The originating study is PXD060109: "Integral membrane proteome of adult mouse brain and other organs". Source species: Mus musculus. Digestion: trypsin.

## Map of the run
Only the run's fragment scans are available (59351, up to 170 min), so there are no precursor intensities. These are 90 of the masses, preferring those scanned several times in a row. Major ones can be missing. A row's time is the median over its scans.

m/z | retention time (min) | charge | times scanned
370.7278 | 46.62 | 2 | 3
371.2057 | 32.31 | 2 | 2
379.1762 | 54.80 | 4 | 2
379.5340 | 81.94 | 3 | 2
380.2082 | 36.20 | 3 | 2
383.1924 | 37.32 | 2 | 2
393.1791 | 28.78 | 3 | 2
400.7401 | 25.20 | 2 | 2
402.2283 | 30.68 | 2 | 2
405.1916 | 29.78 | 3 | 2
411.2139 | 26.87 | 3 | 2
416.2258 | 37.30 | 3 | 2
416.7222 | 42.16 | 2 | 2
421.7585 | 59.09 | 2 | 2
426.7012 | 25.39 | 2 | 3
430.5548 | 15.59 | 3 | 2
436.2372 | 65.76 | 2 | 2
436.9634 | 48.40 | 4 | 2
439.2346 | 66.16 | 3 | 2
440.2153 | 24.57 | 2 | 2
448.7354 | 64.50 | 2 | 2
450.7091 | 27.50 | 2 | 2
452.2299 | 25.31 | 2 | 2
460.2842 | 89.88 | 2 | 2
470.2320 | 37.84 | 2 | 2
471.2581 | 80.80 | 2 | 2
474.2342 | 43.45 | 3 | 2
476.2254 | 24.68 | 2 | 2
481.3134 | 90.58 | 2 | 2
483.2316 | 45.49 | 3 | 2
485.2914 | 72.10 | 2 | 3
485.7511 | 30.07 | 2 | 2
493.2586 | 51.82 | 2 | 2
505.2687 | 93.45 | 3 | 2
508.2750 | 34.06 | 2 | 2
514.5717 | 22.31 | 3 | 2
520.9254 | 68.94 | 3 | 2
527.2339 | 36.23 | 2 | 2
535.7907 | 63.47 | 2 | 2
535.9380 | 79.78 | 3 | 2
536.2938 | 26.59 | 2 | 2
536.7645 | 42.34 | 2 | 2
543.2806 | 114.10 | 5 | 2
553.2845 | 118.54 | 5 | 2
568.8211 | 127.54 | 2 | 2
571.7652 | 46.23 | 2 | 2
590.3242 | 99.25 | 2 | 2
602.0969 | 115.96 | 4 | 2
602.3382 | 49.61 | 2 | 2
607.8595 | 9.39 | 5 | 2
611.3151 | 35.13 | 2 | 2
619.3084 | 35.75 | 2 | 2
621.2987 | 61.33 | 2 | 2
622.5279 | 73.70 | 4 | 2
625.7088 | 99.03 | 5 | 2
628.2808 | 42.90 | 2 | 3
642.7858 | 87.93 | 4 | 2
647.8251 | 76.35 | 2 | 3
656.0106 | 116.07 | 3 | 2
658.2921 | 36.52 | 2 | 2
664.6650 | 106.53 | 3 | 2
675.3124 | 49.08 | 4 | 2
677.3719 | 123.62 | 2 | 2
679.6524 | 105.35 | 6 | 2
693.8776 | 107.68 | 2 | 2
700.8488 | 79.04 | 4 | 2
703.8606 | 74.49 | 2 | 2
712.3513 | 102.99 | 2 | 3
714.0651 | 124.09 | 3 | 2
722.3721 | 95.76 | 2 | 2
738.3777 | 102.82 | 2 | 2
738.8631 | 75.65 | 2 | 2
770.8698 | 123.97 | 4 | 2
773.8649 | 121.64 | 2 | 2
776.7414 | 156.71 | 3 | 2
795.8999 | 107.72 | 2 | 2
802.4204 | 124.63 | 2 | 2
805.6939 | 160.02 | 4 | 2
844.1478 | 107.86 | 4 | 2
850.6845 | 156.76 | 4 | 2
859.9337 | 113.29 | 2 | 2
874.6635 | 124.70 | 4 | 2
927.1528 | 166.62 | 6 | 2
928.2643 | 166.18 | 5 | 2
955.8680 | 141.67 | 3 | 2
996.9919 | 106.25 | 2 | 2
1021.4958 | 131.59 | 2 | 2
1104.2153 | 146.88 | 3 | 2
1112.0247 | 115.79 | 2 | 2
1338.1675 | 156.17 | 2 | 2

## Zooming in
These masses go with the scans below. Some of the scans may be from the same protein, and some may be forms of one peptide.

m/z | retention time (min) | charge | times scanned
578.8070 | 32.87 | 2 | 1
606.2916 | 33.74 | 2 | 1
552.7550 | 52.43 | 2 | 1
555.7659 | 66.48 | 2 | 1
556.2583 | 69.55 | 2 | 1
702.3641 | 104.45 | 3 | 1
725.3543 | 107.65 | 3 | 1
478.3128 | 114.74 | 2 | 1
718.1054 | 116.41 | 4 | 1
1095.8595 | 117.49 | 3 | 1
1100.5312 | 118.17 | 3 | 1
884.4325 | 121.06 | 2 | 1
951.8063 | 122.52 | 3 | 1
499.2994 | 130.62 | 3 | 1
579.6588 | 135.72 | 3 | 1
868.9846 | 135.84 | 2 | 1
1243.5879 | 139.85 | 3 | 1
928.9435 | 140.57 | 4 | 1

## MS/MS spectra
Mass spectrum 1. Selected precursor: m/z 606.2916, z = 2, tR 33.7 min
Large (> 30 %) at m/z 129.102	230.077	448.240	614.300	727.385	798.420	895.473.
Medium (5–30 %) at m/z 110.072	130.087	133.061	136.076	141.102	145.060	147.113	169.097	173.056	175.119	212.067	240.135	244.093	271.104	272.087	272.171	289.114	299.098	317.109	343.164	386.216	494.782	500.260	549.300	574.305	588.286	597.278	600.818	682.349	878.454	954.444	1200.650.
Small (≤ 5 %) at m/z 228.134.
Rank 1: N(deam)GGSPALNNNPR
P(correct): 98%
Source protein: Phospholipid phosphatase 3 (Plpp3, Q99JY8)
Peak labels: 175.119 = y1 +R, 272.171 = y2 +P, 386.216 = y3 +N, 500.260 = y4 +N, 614.300 = y5 +N, 727.385 = y6 +L, 798.420 = y7 +A, 895.473 = y8 +P, 448.240 = y8 2+, 173.056 = b2 +N(deam)G, 230.077 = b3 +G, 317.109 = b4 +S, 878.454 = y8-NH3, 212.067 = b3-H2O, 299.098 = b4-H2O, 145.060 = a2, 289.114 = a4, 141.102 = internal PA-CO, 169.097 = internal PA, 228.134 = internal LN

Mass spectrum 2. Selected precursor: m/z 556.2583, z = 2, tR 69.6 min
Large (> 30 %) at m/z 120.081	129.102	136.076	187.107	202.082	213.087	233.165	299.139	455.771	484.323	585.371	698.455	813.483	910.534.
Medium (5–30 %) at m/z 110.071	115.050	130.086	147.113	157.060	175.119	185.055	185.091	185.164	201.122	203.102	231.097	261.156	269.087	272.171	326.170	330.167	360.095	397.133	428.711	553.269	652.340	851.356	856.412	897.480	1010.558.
Rank 1: LFDSIC(cam)N(deam)NK
P(correct): 35%
Other possibilities: LFDSIC(cam)NN(deam)K, probability 25%; other, probability 40%
Source protein: Guanine nucleotide-binding protein G(i) subunit alpha-2 (Gnai2, P08752) (or a close relative), if the peptide is right
Peak labels under the best match: 147.113 = y1 +K, 261.156 = b2 +LF, 851.356 = b7, 129.102 = y1-H2O, 130.086 = y1-NH3, 233.165 = a2, 120.081 = F immonium

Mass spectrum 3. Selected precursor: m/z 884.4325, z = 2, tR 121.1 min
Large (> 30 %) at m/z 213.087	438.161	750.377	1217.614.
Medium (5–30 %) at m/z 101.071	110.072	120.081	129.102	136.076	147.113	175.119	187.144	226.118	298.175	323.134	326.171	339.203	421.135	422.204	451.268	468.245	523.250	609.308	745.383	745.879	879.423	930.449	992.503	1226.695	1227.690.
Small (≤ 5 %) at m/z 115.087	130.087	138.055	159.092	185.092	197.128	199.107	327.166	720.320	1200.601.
Rank 1: (pyro)-QNPDIPQLEPSDYLR
P(correct): 99%
Source protein: Peroxisomal bifunctional enzyme (Ehhadh, Q9DBM2)
Peak labels: 175.119 = y1 +R, 451.268 = y3 +YL, 750.377 = y6 +PSD, 879.423 = y7 +E, 992.503 = y8 +L, 1217.614 = y10 +PQ, 609.308 = y10 2+, 323.134 = b3 +(pyro)-QNP, 438.161 = b4 +D, 421.135 = b4-NH3, 185.092 = internal PS, 213.087 = internal PD, 226.118 = internal PQ, 326.171 = internal PDI, 339.203 = internal IPQ, 468.245 = internal PQLE, 101.071 = Q immonium, 136.076 = Y immonium

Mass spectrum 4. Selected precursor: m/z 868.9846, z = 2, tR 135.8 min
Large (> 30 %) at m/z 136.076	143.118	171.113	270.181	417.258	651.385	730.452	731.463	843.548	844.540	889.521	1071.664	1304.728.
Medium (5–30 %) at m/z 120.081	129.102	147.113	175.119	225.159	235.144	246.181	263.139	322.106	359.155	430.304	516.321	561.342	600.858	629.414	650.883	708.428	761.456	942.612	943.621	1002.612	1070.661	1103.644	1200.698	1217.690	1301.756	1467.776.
Rank 1: AVVYSNTIQSIMAIVK
P(correct): 99%
Source protein: Guanine nucleotide-binding protein G(i) subunit alpha-2 (Gnai2, P08752)
Peak labels: 147.113 = y1 +K, 246.181 = y2 +V, 430.304 = y4 +AI, 561.342 = y5 +M, 761.456 = y7 +SI, 889.521 = y8 +Q, 1002.612 = y9 +I, 1103.644 = y10 +T, 1217.690 = y11 +N, 1304.728 = y12 +S, 1467.776 = y13 +Y, 171.113 = b2 +AV, 270.181 = b3 +V, 129.102 = y1-H2O, 143.118 = a2, 235.144 = internal VY-CO, 263.139 = internal VY, 136.076 = Y immonium

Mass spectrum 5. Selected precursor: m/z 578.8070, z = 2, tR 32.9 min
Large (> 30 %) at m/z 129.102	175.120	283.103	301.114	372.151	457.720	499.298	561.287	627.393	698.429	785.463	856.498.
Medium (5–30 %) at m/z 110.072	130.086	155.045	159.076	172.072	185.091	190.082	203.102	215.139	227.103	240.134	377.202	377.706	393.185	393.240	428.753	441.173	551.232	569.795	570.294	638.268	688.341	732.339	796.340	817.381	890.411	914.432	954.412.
Rank 1: (fo)-SGQASAKPNLR
P(correct): 75%
Other possibilities: S(fo)GQASAKPNLR, probability 10%
Source protein: Peroxisomal bifunctional enzyme (Ehhadh, Q9DBM2)
Peak labels under the best match: 175.120 = y1 +R, 499.298 = y4 +PNL, 627.393 = y5 +K, 698.429 = y6 +A, 785.463 = y7 +S, 856.498 = y8 +A, 428.753 = y8 2+, 301.114 = b3 +(fo)-SGQ, 372.151 = b4 +A, 155.045 = b2-H2O, 283.103 = b3-H2O, 441.173 = b5-H2O, 569.795 = precursor-H2O 2+, 570.294 = precursor-NH3 2+, 159.076 = internal AS

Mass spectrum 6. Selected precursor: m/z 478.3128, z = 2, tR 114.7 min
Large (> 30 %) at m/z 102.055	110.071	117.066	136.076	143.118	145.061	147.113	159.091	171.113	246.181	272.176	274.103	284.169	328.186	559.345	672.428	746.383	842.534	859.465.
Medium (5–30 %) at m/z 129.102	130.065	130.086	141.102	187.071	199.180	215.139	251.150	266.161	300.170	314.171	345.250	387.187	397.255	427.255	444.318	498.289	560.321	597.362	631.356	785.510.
Rank 1: LGILDVVVK
P(correct): 99%
Source protein: Peroxisomal bifunctional enzyme (Ehhadh, Q9DBM2)
Peak labels: 147.113 = y1 +K, 246.181 = y2 +V, 345.250 = y3 +V, 444.318 = y4 +V, 559.345 = y5 +D, 672.428 = y6 +L, 785.510 = y7 +I, 842.534 = y8 +G, 171.113 = b2 +LG, 129.102 = y1-H2O, 130.086 = y1-NH3, 143.118 = a2, 314.171 = internal DVV, 328.186 = internal LDV, 427.255 = internal LDVV
Probable co-eluting peptide: SGELWLDAYLHK (3+, m/z 477.91): 145.061 = b2, 274.103 = b3, 284.169 = y2, 387.187 = b4, 397.255 = y3, 560.321 = y4, 631.356 = y5, 746.383 = y6, 859.465 = y7

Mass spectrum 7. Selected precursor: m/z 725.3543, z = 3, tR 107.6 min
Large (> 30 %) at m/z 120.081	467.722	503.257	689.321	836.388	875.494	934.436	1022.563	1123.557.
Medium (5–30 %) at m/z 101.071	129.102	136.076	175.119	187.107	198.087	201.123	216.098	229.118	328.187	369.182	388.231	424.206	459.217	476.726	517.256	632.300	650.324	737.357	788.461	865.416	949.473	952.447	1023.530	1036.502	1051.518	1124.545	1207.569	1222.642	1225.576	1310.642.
Rank 1: RATSSFSQSVSSLFGEDNVR
P(correct): 99%
Source protein: BRI3-binding protein (Bri3bp, Q8BXV2)
Peak labels: 175.119 = y1 +R, 388.231 = y3 +NV, 632.300 = y5 +ED, 689.321 = y6 +G, 836.388 = y7 +F, 949.473 = y8 +L, 1036.502 = y9 +S, 503.257 = b5, 650.324 = b6 +F, 737.357 = b7 +S, 369.182 = b7 2+, 865.416 = b8 +Q, 952.447 = b9 +S, 476.726 = b9 2+, 1051.518 = b10 +V, 1225.576 = b12 +SS, 424.206 = b8-H2O 2+, 934.436 = b9-H2O, 467.722 = b9-H2O 2+, 517.256 = b10-H2O 2+, 1207.569 = b12-H2O, 187.107 = internal SV, 198.087 = internal SQ-H2O, 201.123 = internal SL, 216.098 = internal SQ, 101.071 = Q immonium, 120.081 = F immonium

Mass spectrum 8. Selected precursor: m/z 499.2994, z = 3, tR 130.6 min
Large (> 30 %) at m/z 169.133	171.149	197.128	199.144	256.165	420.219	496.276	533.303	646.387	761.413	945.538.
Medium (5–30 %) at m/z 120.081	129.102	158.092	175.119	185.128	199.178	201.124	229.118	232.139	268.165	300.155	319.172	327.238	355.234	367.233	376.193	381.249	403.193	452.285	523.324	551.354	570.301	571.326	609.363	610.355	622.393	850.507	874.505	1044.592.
Rank 1: VVGVPVALDLITSGR
P(correct): 99%
Source protein: Peroxisomal bifunctional enzyme (Ehhadh, Q9DBM2)
Peak labels: 175.119 = y1 +R, 232.139 = y2 +G, 319.172 = y3 +S, 420.219 = y4 +T, 533.303 = y5 +I, 646.387 = y6 +L, 761.413 = y7 +D, 874.505 = y8 +L, 945.538 = y9 +A, 1044.592 = y10 +V, 571.326 = y11 2+ +P, 199.144 = b2 +VV, 256.165 = b3 +G, 355.234 = b4 +V, 452.285 = b5 +P, 551.354 = b6 +V, 622.393 = b7 +A, 850.507 = b9 +LD, 158.092 = y1-NH3, 403.193 = y4-NH3, 171.149 = a2, 327.238 = a4, 169.133 = internal VP-CO, 185.128 = internal AL, 197.128 = internal VP, 201.124 = internal LD-CO, 229.118 = internal LD, 268.165 = internal PVA, 300.155 = internal ALD, 367.233 = internal VPVA, 381.249 = internal PVAL, 496.276 = internal PVALD, 609.363 = internal PVALDL

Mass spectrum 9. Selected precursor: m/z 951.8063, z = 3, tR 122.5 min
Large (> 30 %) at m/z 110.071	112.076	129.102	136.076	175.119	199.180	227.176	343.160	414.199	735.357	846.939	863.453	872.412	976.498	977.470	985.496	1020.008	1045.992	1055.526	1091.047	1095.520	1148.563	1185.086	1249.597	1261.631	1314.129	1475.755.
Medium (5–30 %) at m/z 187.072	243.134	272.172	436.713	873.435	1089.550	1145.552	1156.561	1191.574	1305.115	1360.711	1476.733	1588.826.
Rank 1: ILEEGMAASPEHIDVIYLHGYGWPR
P(correct): 99%
Source protein: Peroxisomal bifunctional enzyme (Ehhadh, Q9DBM2)
Peak labels: 175.119 = y1 +R, 272.172 = y2 +P, 735.357 = y6, 872.412 = y7 +H, 436.713 = y7 2+, 985.496 = y8 +L, 1148.563 = y9 +Y, 1261.631 = y10 +I, 1360.711 = y11 +V, 1475.755 = y12 +D, 1588.826 = y13 +I, 863.453 = y14 2+ +H, 976.498 = y16 2+ +PE, 1020.008 = y17 2+ +S, 1055.526 = y18 2+ +A, 1091.047 = y19 2+ +A, 1156.561 = y20 2+ +M, 1185.086 = y21 2+ +G, 1249.597 = y22 2+ +E, 1314.129 = y23 2+ +E, 227.176 = b2 +IL, 1305.115 = y23-H2O 2+, 199.180 = a2, 187.072 = internal EG, 243.134 = internal LE, 110.071 = H immonium, 136.076 = Y immonium

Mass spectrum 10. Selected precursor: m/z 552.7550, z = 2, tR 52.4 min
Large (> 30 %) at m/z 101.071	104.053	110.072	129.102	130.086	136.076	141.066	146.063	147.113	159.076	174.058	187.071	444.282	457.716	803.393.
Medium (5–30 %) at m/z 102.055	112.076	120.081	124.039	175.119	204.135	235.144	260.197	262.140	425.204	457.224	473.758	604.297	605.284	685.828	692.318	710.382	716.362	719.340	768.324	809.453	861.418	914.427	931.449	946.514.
Rank 1: (ac)-MQSYKYDK
P(correct): 99%
Source protein: Phospholipid phosphatase 3 (Plpp3, Q99JY8)
Peak labels: 147.113 = y1 +K, 262.140 = y2 +D, 425.204 = y3 +Y, 716.362 = y5 +YK, 803.393 = y6 +S, 931.449 = y7 +Q, 174.058 = b1 +(ac)-M, 129.102 = y1-H2O, 130.086 = y1-NH3, 914.427 = y7-NH3, 457.224 = y7-H2O 2+, 457.716 = y7-NH3 2+, 146.063 = a1, 101.071 = Q immonium, 104.053 = M immonium, 136.076 = Y immonium

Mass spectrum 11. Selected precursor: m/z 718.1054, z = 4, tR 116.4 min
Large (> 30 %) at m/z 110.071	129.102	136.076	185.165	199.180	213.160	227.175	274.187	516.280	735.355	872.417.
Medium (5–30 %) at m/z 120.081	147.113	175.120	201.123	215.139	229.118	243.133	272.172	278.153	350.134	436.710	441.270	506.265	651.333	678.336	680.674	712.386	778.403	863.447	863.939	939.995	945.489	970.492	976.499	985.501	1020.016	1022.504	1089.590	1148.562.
Against scan 9, this peptide measures about 16.00 Da heavier. Shared peaks include that scan's y6, y7, y7 2+, y8, y9, y14 2+, y16 2+ and y17 2+.
Rank 1: ILEEGM(ox)AASPEHIDVIYLHGYGWPR
P(correct): 90%
Source protein: Peroxisomal bifunctional enzyme (Ehhadh, Q9DBM2)
Peak labels: 175.120 = y1 +R, 272.172 = y2 +P, 678.336 = y5 +YGW, 735.355 = y6 +G, 872.417 = y7 +H, 436.710 = y7 2+, 985.501 = y8 +L, 1148.562 = y9 +Y, 863.447 = y14 2+, 976.499 = y16 2+ +PE, 651.333 = y16 3+, 1020.016 = y17 2+ +S, 227.175 = b2 +IL, 199.180 = a2, 185.165 = internal VI-CO, 201.123 = internal ID-CO, 213.160 = internal VI, 215.139 = internal LE-CO, 229.118 = internal ID, 243.133 = internal LE, 441.270 = internal IDVI, 110.071 = H immonium, 136.076 = Y immonium

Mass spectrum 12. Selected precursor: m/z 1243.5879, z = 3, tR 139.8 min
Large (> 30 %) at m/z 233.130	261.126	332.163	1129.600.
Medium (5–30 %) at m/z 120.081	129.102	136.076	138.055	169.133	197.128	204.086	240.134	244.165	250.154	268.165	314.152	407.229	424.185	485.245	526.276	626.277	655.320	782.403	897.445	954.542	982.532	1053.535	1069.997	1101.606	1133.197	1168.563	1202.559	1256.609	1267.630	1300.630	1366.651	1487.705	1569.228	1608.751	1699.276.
Rank 1: M(ox)LAPYYNQGYFLIEEGSKPEDVDGVLEEFGFR
P(correct): 90%
Source protein: Peroxisomal bifunctional enzyme (Ehhadh, Q9DBM2)
Peak labels: 526.276 = y4, 655.320 = y5 +E, 897.445 = y7 +LE, 1053.535 = y9 +GV, 1168.563 = y10 +D, 1267.630 = y11 +V, 1608.751 = y14 +PED, 1069.997 = y19 2+, 1256.609 = y22 2+ +FLI, 1366.651 = y24 2+ +GY, 1487.705 = y26 2+ +NQ, 1569.228 = y27 2+ +Y, 1133.197 = y29 3+ +PY, 261.126 = b2 +M(ox)L, 332.163 = b3 +A, 197.128 = b2-CH4SO, 268.165 = b3-CH4SO, 314.152 = b3-H2O, 233.130 = a2, 424.185 = internal PYY, 120.081 = F immonium, 136.076 = Y immonium

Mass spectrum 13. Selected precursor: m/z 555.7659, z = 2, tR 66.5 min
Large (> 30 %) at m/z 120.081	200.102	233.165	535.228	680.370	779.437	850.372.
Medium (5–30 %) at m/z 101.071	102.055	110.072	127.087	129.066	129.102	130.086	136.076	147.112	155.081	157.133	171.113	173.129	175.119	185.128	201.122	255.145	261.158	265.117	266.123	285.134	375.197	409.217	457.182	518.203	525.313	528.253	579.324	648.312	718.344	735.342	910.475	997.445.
Rank 1: LFDSIC(cam)NNK
P(correct): 99%
Source protein: Guanine nucleotide-binding protein G(i) subunit alpha-2 (Gnai2, P08752) (or a close relative)
Peak labels: 147.112 = y1 +K, 375.197 = y3 +NN, 535.228 = y4 +C(cam), 648.312 = y5 +I, 735.342 = y6 +S, 997.445 = y8 +FD, 261.158 = b2 +LF, 850.372 = b7, 129.102 = y1-H2O, 130.086 = y1-NH3, 518.203 = y4-NH3, 233.165 = a2, 173.129 = internal SI-CO, 201.122 = internal SI, 120.081 = F immonium
Probable co-eluting peptide: GAAMVTAVAYR (2+, m/z 555.29): 129.066 = b2, 175.119 = y1, 200.102 = b3, 409.217 = y3, 579.324 = y5, 680.370 = y6, 779.437 = y7, 910.475 = y8

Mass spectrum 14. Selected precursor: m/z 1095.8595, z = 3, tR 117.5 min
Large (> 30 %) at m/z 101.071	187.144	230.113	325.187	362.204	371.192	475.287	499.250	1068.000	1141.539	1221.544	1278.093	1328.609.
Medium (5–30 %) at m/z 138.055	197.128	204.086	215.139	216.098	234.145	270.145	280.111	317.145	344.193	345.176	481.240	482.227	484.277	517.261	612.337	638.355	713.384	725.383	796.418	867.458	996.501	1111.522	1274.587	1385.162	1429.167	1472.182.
Rank 1: ITQSSLTIC(cam)FPEYTGANKYDEAASYIQSK
P(correct): 99%
Source protein: Guanine nucleotide-binding protein G(i) subunit alpha-2 (Gnai2, P08752)
Peak labels: 234.145 = y2 +SK, 362.204 = y3 +Q, 475.287 = y4 +I, 638.355 = y5 +Y, 725.383 = y6 +S, 796.418 = y7 +A, 867.458 = y8 +A, 996.501 = y9 +E, 1111.522 = y10 +D, 1274.587 = y11 +Y, 1068.000 = y19 2+, 1141.539 = y20 2+ +F, 1221.544 = y21 2+ +C(cam), 1278.093 = y22 2+ +I, 1328.609 = y23 2+ +T, 1385.162 = y24 2+ +L, 1472.182 = y26 2+ +SS, 215.139 = b2 +IT, 517.261 = b5 +QSS, 344.193 = y3-H2O, 345.176 = y3-NH3, 197.128 = b2-H2O, 325.187 = b3-H2O, 499.250 = b5-H2O, 612.337 = b6-H2O, 713.384 = b7-H2O, 187.144 = a2, 216.098 = internal QS, 230.113 = internal TQ, 317.145 = internal TQS, 101.071 = Q immonium

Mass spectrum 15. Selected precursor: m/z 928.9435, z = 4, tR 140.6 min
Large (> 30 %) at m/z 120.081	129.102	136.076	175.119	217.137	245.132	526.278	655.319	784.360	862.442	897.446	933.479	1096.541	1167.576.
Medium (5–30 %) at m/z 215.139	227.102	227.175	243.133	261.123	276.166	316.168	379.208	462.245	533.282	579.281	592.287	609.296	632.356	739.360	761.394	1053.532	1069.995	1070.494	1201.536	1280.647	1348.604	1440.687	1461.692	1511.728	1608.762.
Compared with scan 12, the neutral mass is about 16.00 Da lighter. Recurring here: that scan's y4, y5, y7, y9, y14 and y19 2+. Shifted by that mass: that scan's b2 to 245.132, b3 to 316.168.
Rank 1: MLAPYYNQGYFLIEEGSKPEDVDGVLEEFGFR
P(correct): 99%
Source protein: Peroxisomal bifunctional enzyme (Ehhadh, Q9DBM2)
Peak labels: 175.119 = y1 +R, 379.208 = y3 +GF, 526.278 = y4 +F, 655.319 = y5 +E, 784.360 = y6 +E, 897.446 = y7 +L, 1053.532 = y9 +GV, 1511.728 = y13, 1608.762 = y14 +P, 1069.995 = y19 2+, 245.132 = b2 +ML, 316.168 = b3 +A, 739.360 = b6 +PYY, 1201.536 = b10, 1348.604 = b11 +F, 1461.692 = b12 +L, 217.137 = a2, 215.139 = internal IE-CO, 227.102 = internal PE, 227.175 = internal LI, 243.133 = internal IE, 261.123 = internal PY, 120.081 = F immonium, 136.076 = Y immonium, 1070.494 = y19 2+ isotope
Probable co-eluting peptide: DHAIAATTFSC(cam)VAC(cam)LAYATEVAWTR (3+, m/z 929.11): 276.166 = y2, 462.245 = y3, 533.282 = y4, 632.356 = y5, 761.394 = y6, 862.442 = y7, 933.479 = y8, 1096.541 = y9, 1167.576 = y10, 1440.687 = y12

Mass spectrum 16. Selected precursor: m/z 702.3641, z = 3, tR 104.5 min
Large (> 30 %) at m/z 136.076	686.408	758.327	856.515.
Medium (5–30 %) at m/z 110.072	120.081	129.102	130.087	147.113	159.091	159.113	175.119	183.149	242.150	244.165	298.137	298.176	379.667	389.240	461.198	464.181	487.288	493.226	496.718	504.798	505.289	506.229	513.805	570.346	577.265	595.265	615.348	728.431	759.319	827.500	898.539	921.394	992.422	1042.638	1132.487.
Rank 1: HVGGPM(ox)YYAASVGLPTVLEK
P(correct): 90%
Source protein: Peroxisomal bifunctional enzyme (Ehhadh, Q9DBM2)
Peak labels: 147.113 = y1 +K, 389.240 = y3 +LE, 686.408 = y6 +PTV, 856.515 = y8 +GL, 595.265 = b6, 298.137 = b6 2+, 758.327 = b7 +Y, 379.667 = b7 2+, 921.394 = b8 +Y, 461.198 = b8 2+, 992.422 = b9 +A, 496.718 = b9 2+, 129.102 = y1-H2O, 130.087 = y1-NH3, 1132.487 = b11-H2O, 298.176 = internal PTV, 110.072 = H immonium, 136.076 = Y immonium

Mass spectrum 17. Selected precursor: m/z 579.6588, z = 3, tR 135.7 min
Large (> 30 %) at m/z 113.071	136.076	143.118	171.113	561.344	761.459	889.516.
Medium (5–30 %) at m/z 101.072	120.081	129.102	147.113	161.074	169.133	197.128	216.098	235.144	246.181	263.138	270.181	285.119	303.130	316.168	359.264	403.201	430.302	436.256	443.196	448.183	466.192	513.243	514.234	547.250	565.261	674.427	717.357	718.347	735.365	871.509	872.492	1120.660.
The same neutral mass as scan 4, at another charge and at about the same time. The peaks in common include that scan's b2, b3, y1, y2, y4, y5, y7 and y8.
Rank 1: AVVYSNTIQSIMAIVK
P(correct): 99%
Source protein: Guanine nucleotide-binding protein G(i) subunit alpha-2 (Gnai2, P08752)
Peak labels: 147.113 = y1 +K, 246.181 = y2 +V, 359.264 = y3 +I, 430.302 = y4 +A, 561.344 = y5 +M, 674.427 = y6 +I, 761.459 = y7 +S, 889.516 = y8 +Q, 171.113 = b2 +AV, 270.181 = b3 +V, 735.365 = b7, 129.102 = y1-H2O, 871.509 = y8-H2O, 872.492 = y8-NH3, 436.256 = y8-H2O 2+, 717.357 = b7-H2O, 143.118 = a2, 216.098 = internal NT, 235.144 = internal VY-CO, 263.138 = internal VY, 285.119 = internal SNT-H2O, 303.130 = internal SNT, 316.168 = internal IMA, 403.201 = internal SIMA, 466.192 = internal YSNT, 101.072 = Q immonium, 136.076 = Y immonium

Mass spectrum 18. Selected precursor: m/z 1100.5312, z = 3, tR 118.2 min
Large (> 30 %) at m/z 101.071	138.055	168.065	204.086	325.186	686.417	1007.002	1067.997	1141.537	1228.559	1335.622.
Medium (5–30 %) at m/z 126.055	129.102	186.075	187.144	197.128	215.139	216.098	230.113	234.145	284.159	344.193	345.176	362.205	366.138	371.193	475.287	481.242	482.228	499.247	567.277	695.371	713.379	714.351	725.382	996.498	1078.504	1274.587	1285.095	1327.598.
Rank 1: ITQSSLTIC(pam)FPEYTGANKYDEAASYIQSK
P(correct): 40%
Other possibilities: other, probability 60%
Source protein: Guanine nucleotide-binding protein G(i) subunit alpha-2 (Gnai2, P08752), if the peptide is right
Peak labels: 234.145 = y2 +SK, 362.205 = y3 +Q, 475.287 = y4 +I, 725.382 = y6 +SY, 996.498 = y9 +EAA, 1274.587 = y11 +YD, 1067.997 = y19 2+, 1141.537 = y20 2+ +F, 1228.559 = y21 2+ +C(pam), 1285.095 = y22 2+ +I, 1335.622 = y23 2+ +T, 215.139 = b2 +IT, 129.102 = y1-H2O, 344.193 = y3-H2O, 345.176 = y3-NH3, 197.128 = b2-H2O, 325.186 = b3-H2O, 499.247 = b5-H2O, 713.379 = b7-H2O, 187.144 = a2, 216.098 = internal QS, 230.113 = internal TQ, 101.071 = Q immonium

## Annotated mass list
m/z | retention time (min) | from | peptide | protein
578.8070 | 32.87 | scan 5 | (fo)-SGQASAKPNLR (site uncertain) | Ehhadh
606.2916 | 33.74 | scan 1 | N(deam)GGSPALNNNPR | Plpp3
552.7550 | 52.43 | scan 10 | (ac)-MQSYKYDK | Plpp3
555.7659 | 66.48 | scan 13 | LFDSIC(cam)NNK | Gnai2 (or a close relative)
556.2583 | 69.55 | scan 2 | LFDSIC(cam)N(deam)NK (only a guess) | Gnai2 (or a close relative), if the peptide is right
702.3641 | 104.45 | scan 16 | HVGGPM(ox)YYAASVGLPTVLEK | Ehhadh
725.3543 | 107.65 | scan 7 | RATSSFSQSVSSLFGEDNVR | Bri3bp
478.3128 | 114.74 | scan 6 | LGILDVVVK | Ehhadh
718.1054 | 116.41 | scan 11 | ILEEGM(ox)AASPEHIDVIYLHGYGWPR | Ehhadh
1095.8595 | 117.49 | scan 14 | ITQSSLTIC(cam)FPEYTGANKYDEAASYIQSK | Gnai2
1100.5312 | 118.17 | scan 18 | ITQSSLTIC(pam)FPEYTGANKYDEAASYIQSK (only a guess) | Gnai2, if the peptide is right
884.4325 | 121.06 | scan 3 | (pyro)-QNPDIPQLEPSDYLR | Ehhadh
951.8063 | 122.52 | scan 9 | ILEEGMAASPEHIDVIYLHGYGWPR | Ehhadh
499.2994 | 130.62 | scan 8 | VVGVPVALDLITSGR | Ehhadh
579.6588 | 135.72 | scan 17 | AVVYSNTIQSIMAIVK | Gnai2
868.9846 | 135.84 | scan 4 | AVVYSNTIQSIMAIVK | Gnai2
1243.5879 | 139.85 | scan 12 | M(ox)LAPYYNQGYFLIEEGSKPEDVDGVLEEFGFR | Ehhadh
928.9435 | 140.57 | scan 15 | MLAPYYNQGYFLIEEGSKPEDVDGVLEEFGFR | Ehhadh

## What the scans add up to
- Scans 1 and 10: 2 peptides of Phospholipid phosphatase 3 (Plpp3, Q99JY8). These scans cover residues 1-8 and 16-27 of its 312 residues.
- Scans 3, 5, 6, 8, 9, 11, 12, 15 and 16: 7 peptides of Peroxisomal bifunctional enzyme (Ehhadh, Q9DBM2). These scans cover residues 140-154, 164-172, 349-359, 479-510, 629-673 and 680-694 of its 718 residues.
- Scans 4, 13, 14 and 17: 3 peptides of Guanine nucleotide-binding protein G(i) subunit alpha-2 (Gnai2, P08752). These scans cover residues 71-86, 250-258 and 279-307 of its 355 residues. 1 of the peptides could also come from a close relative. Scans 2 and 18 may belong here too.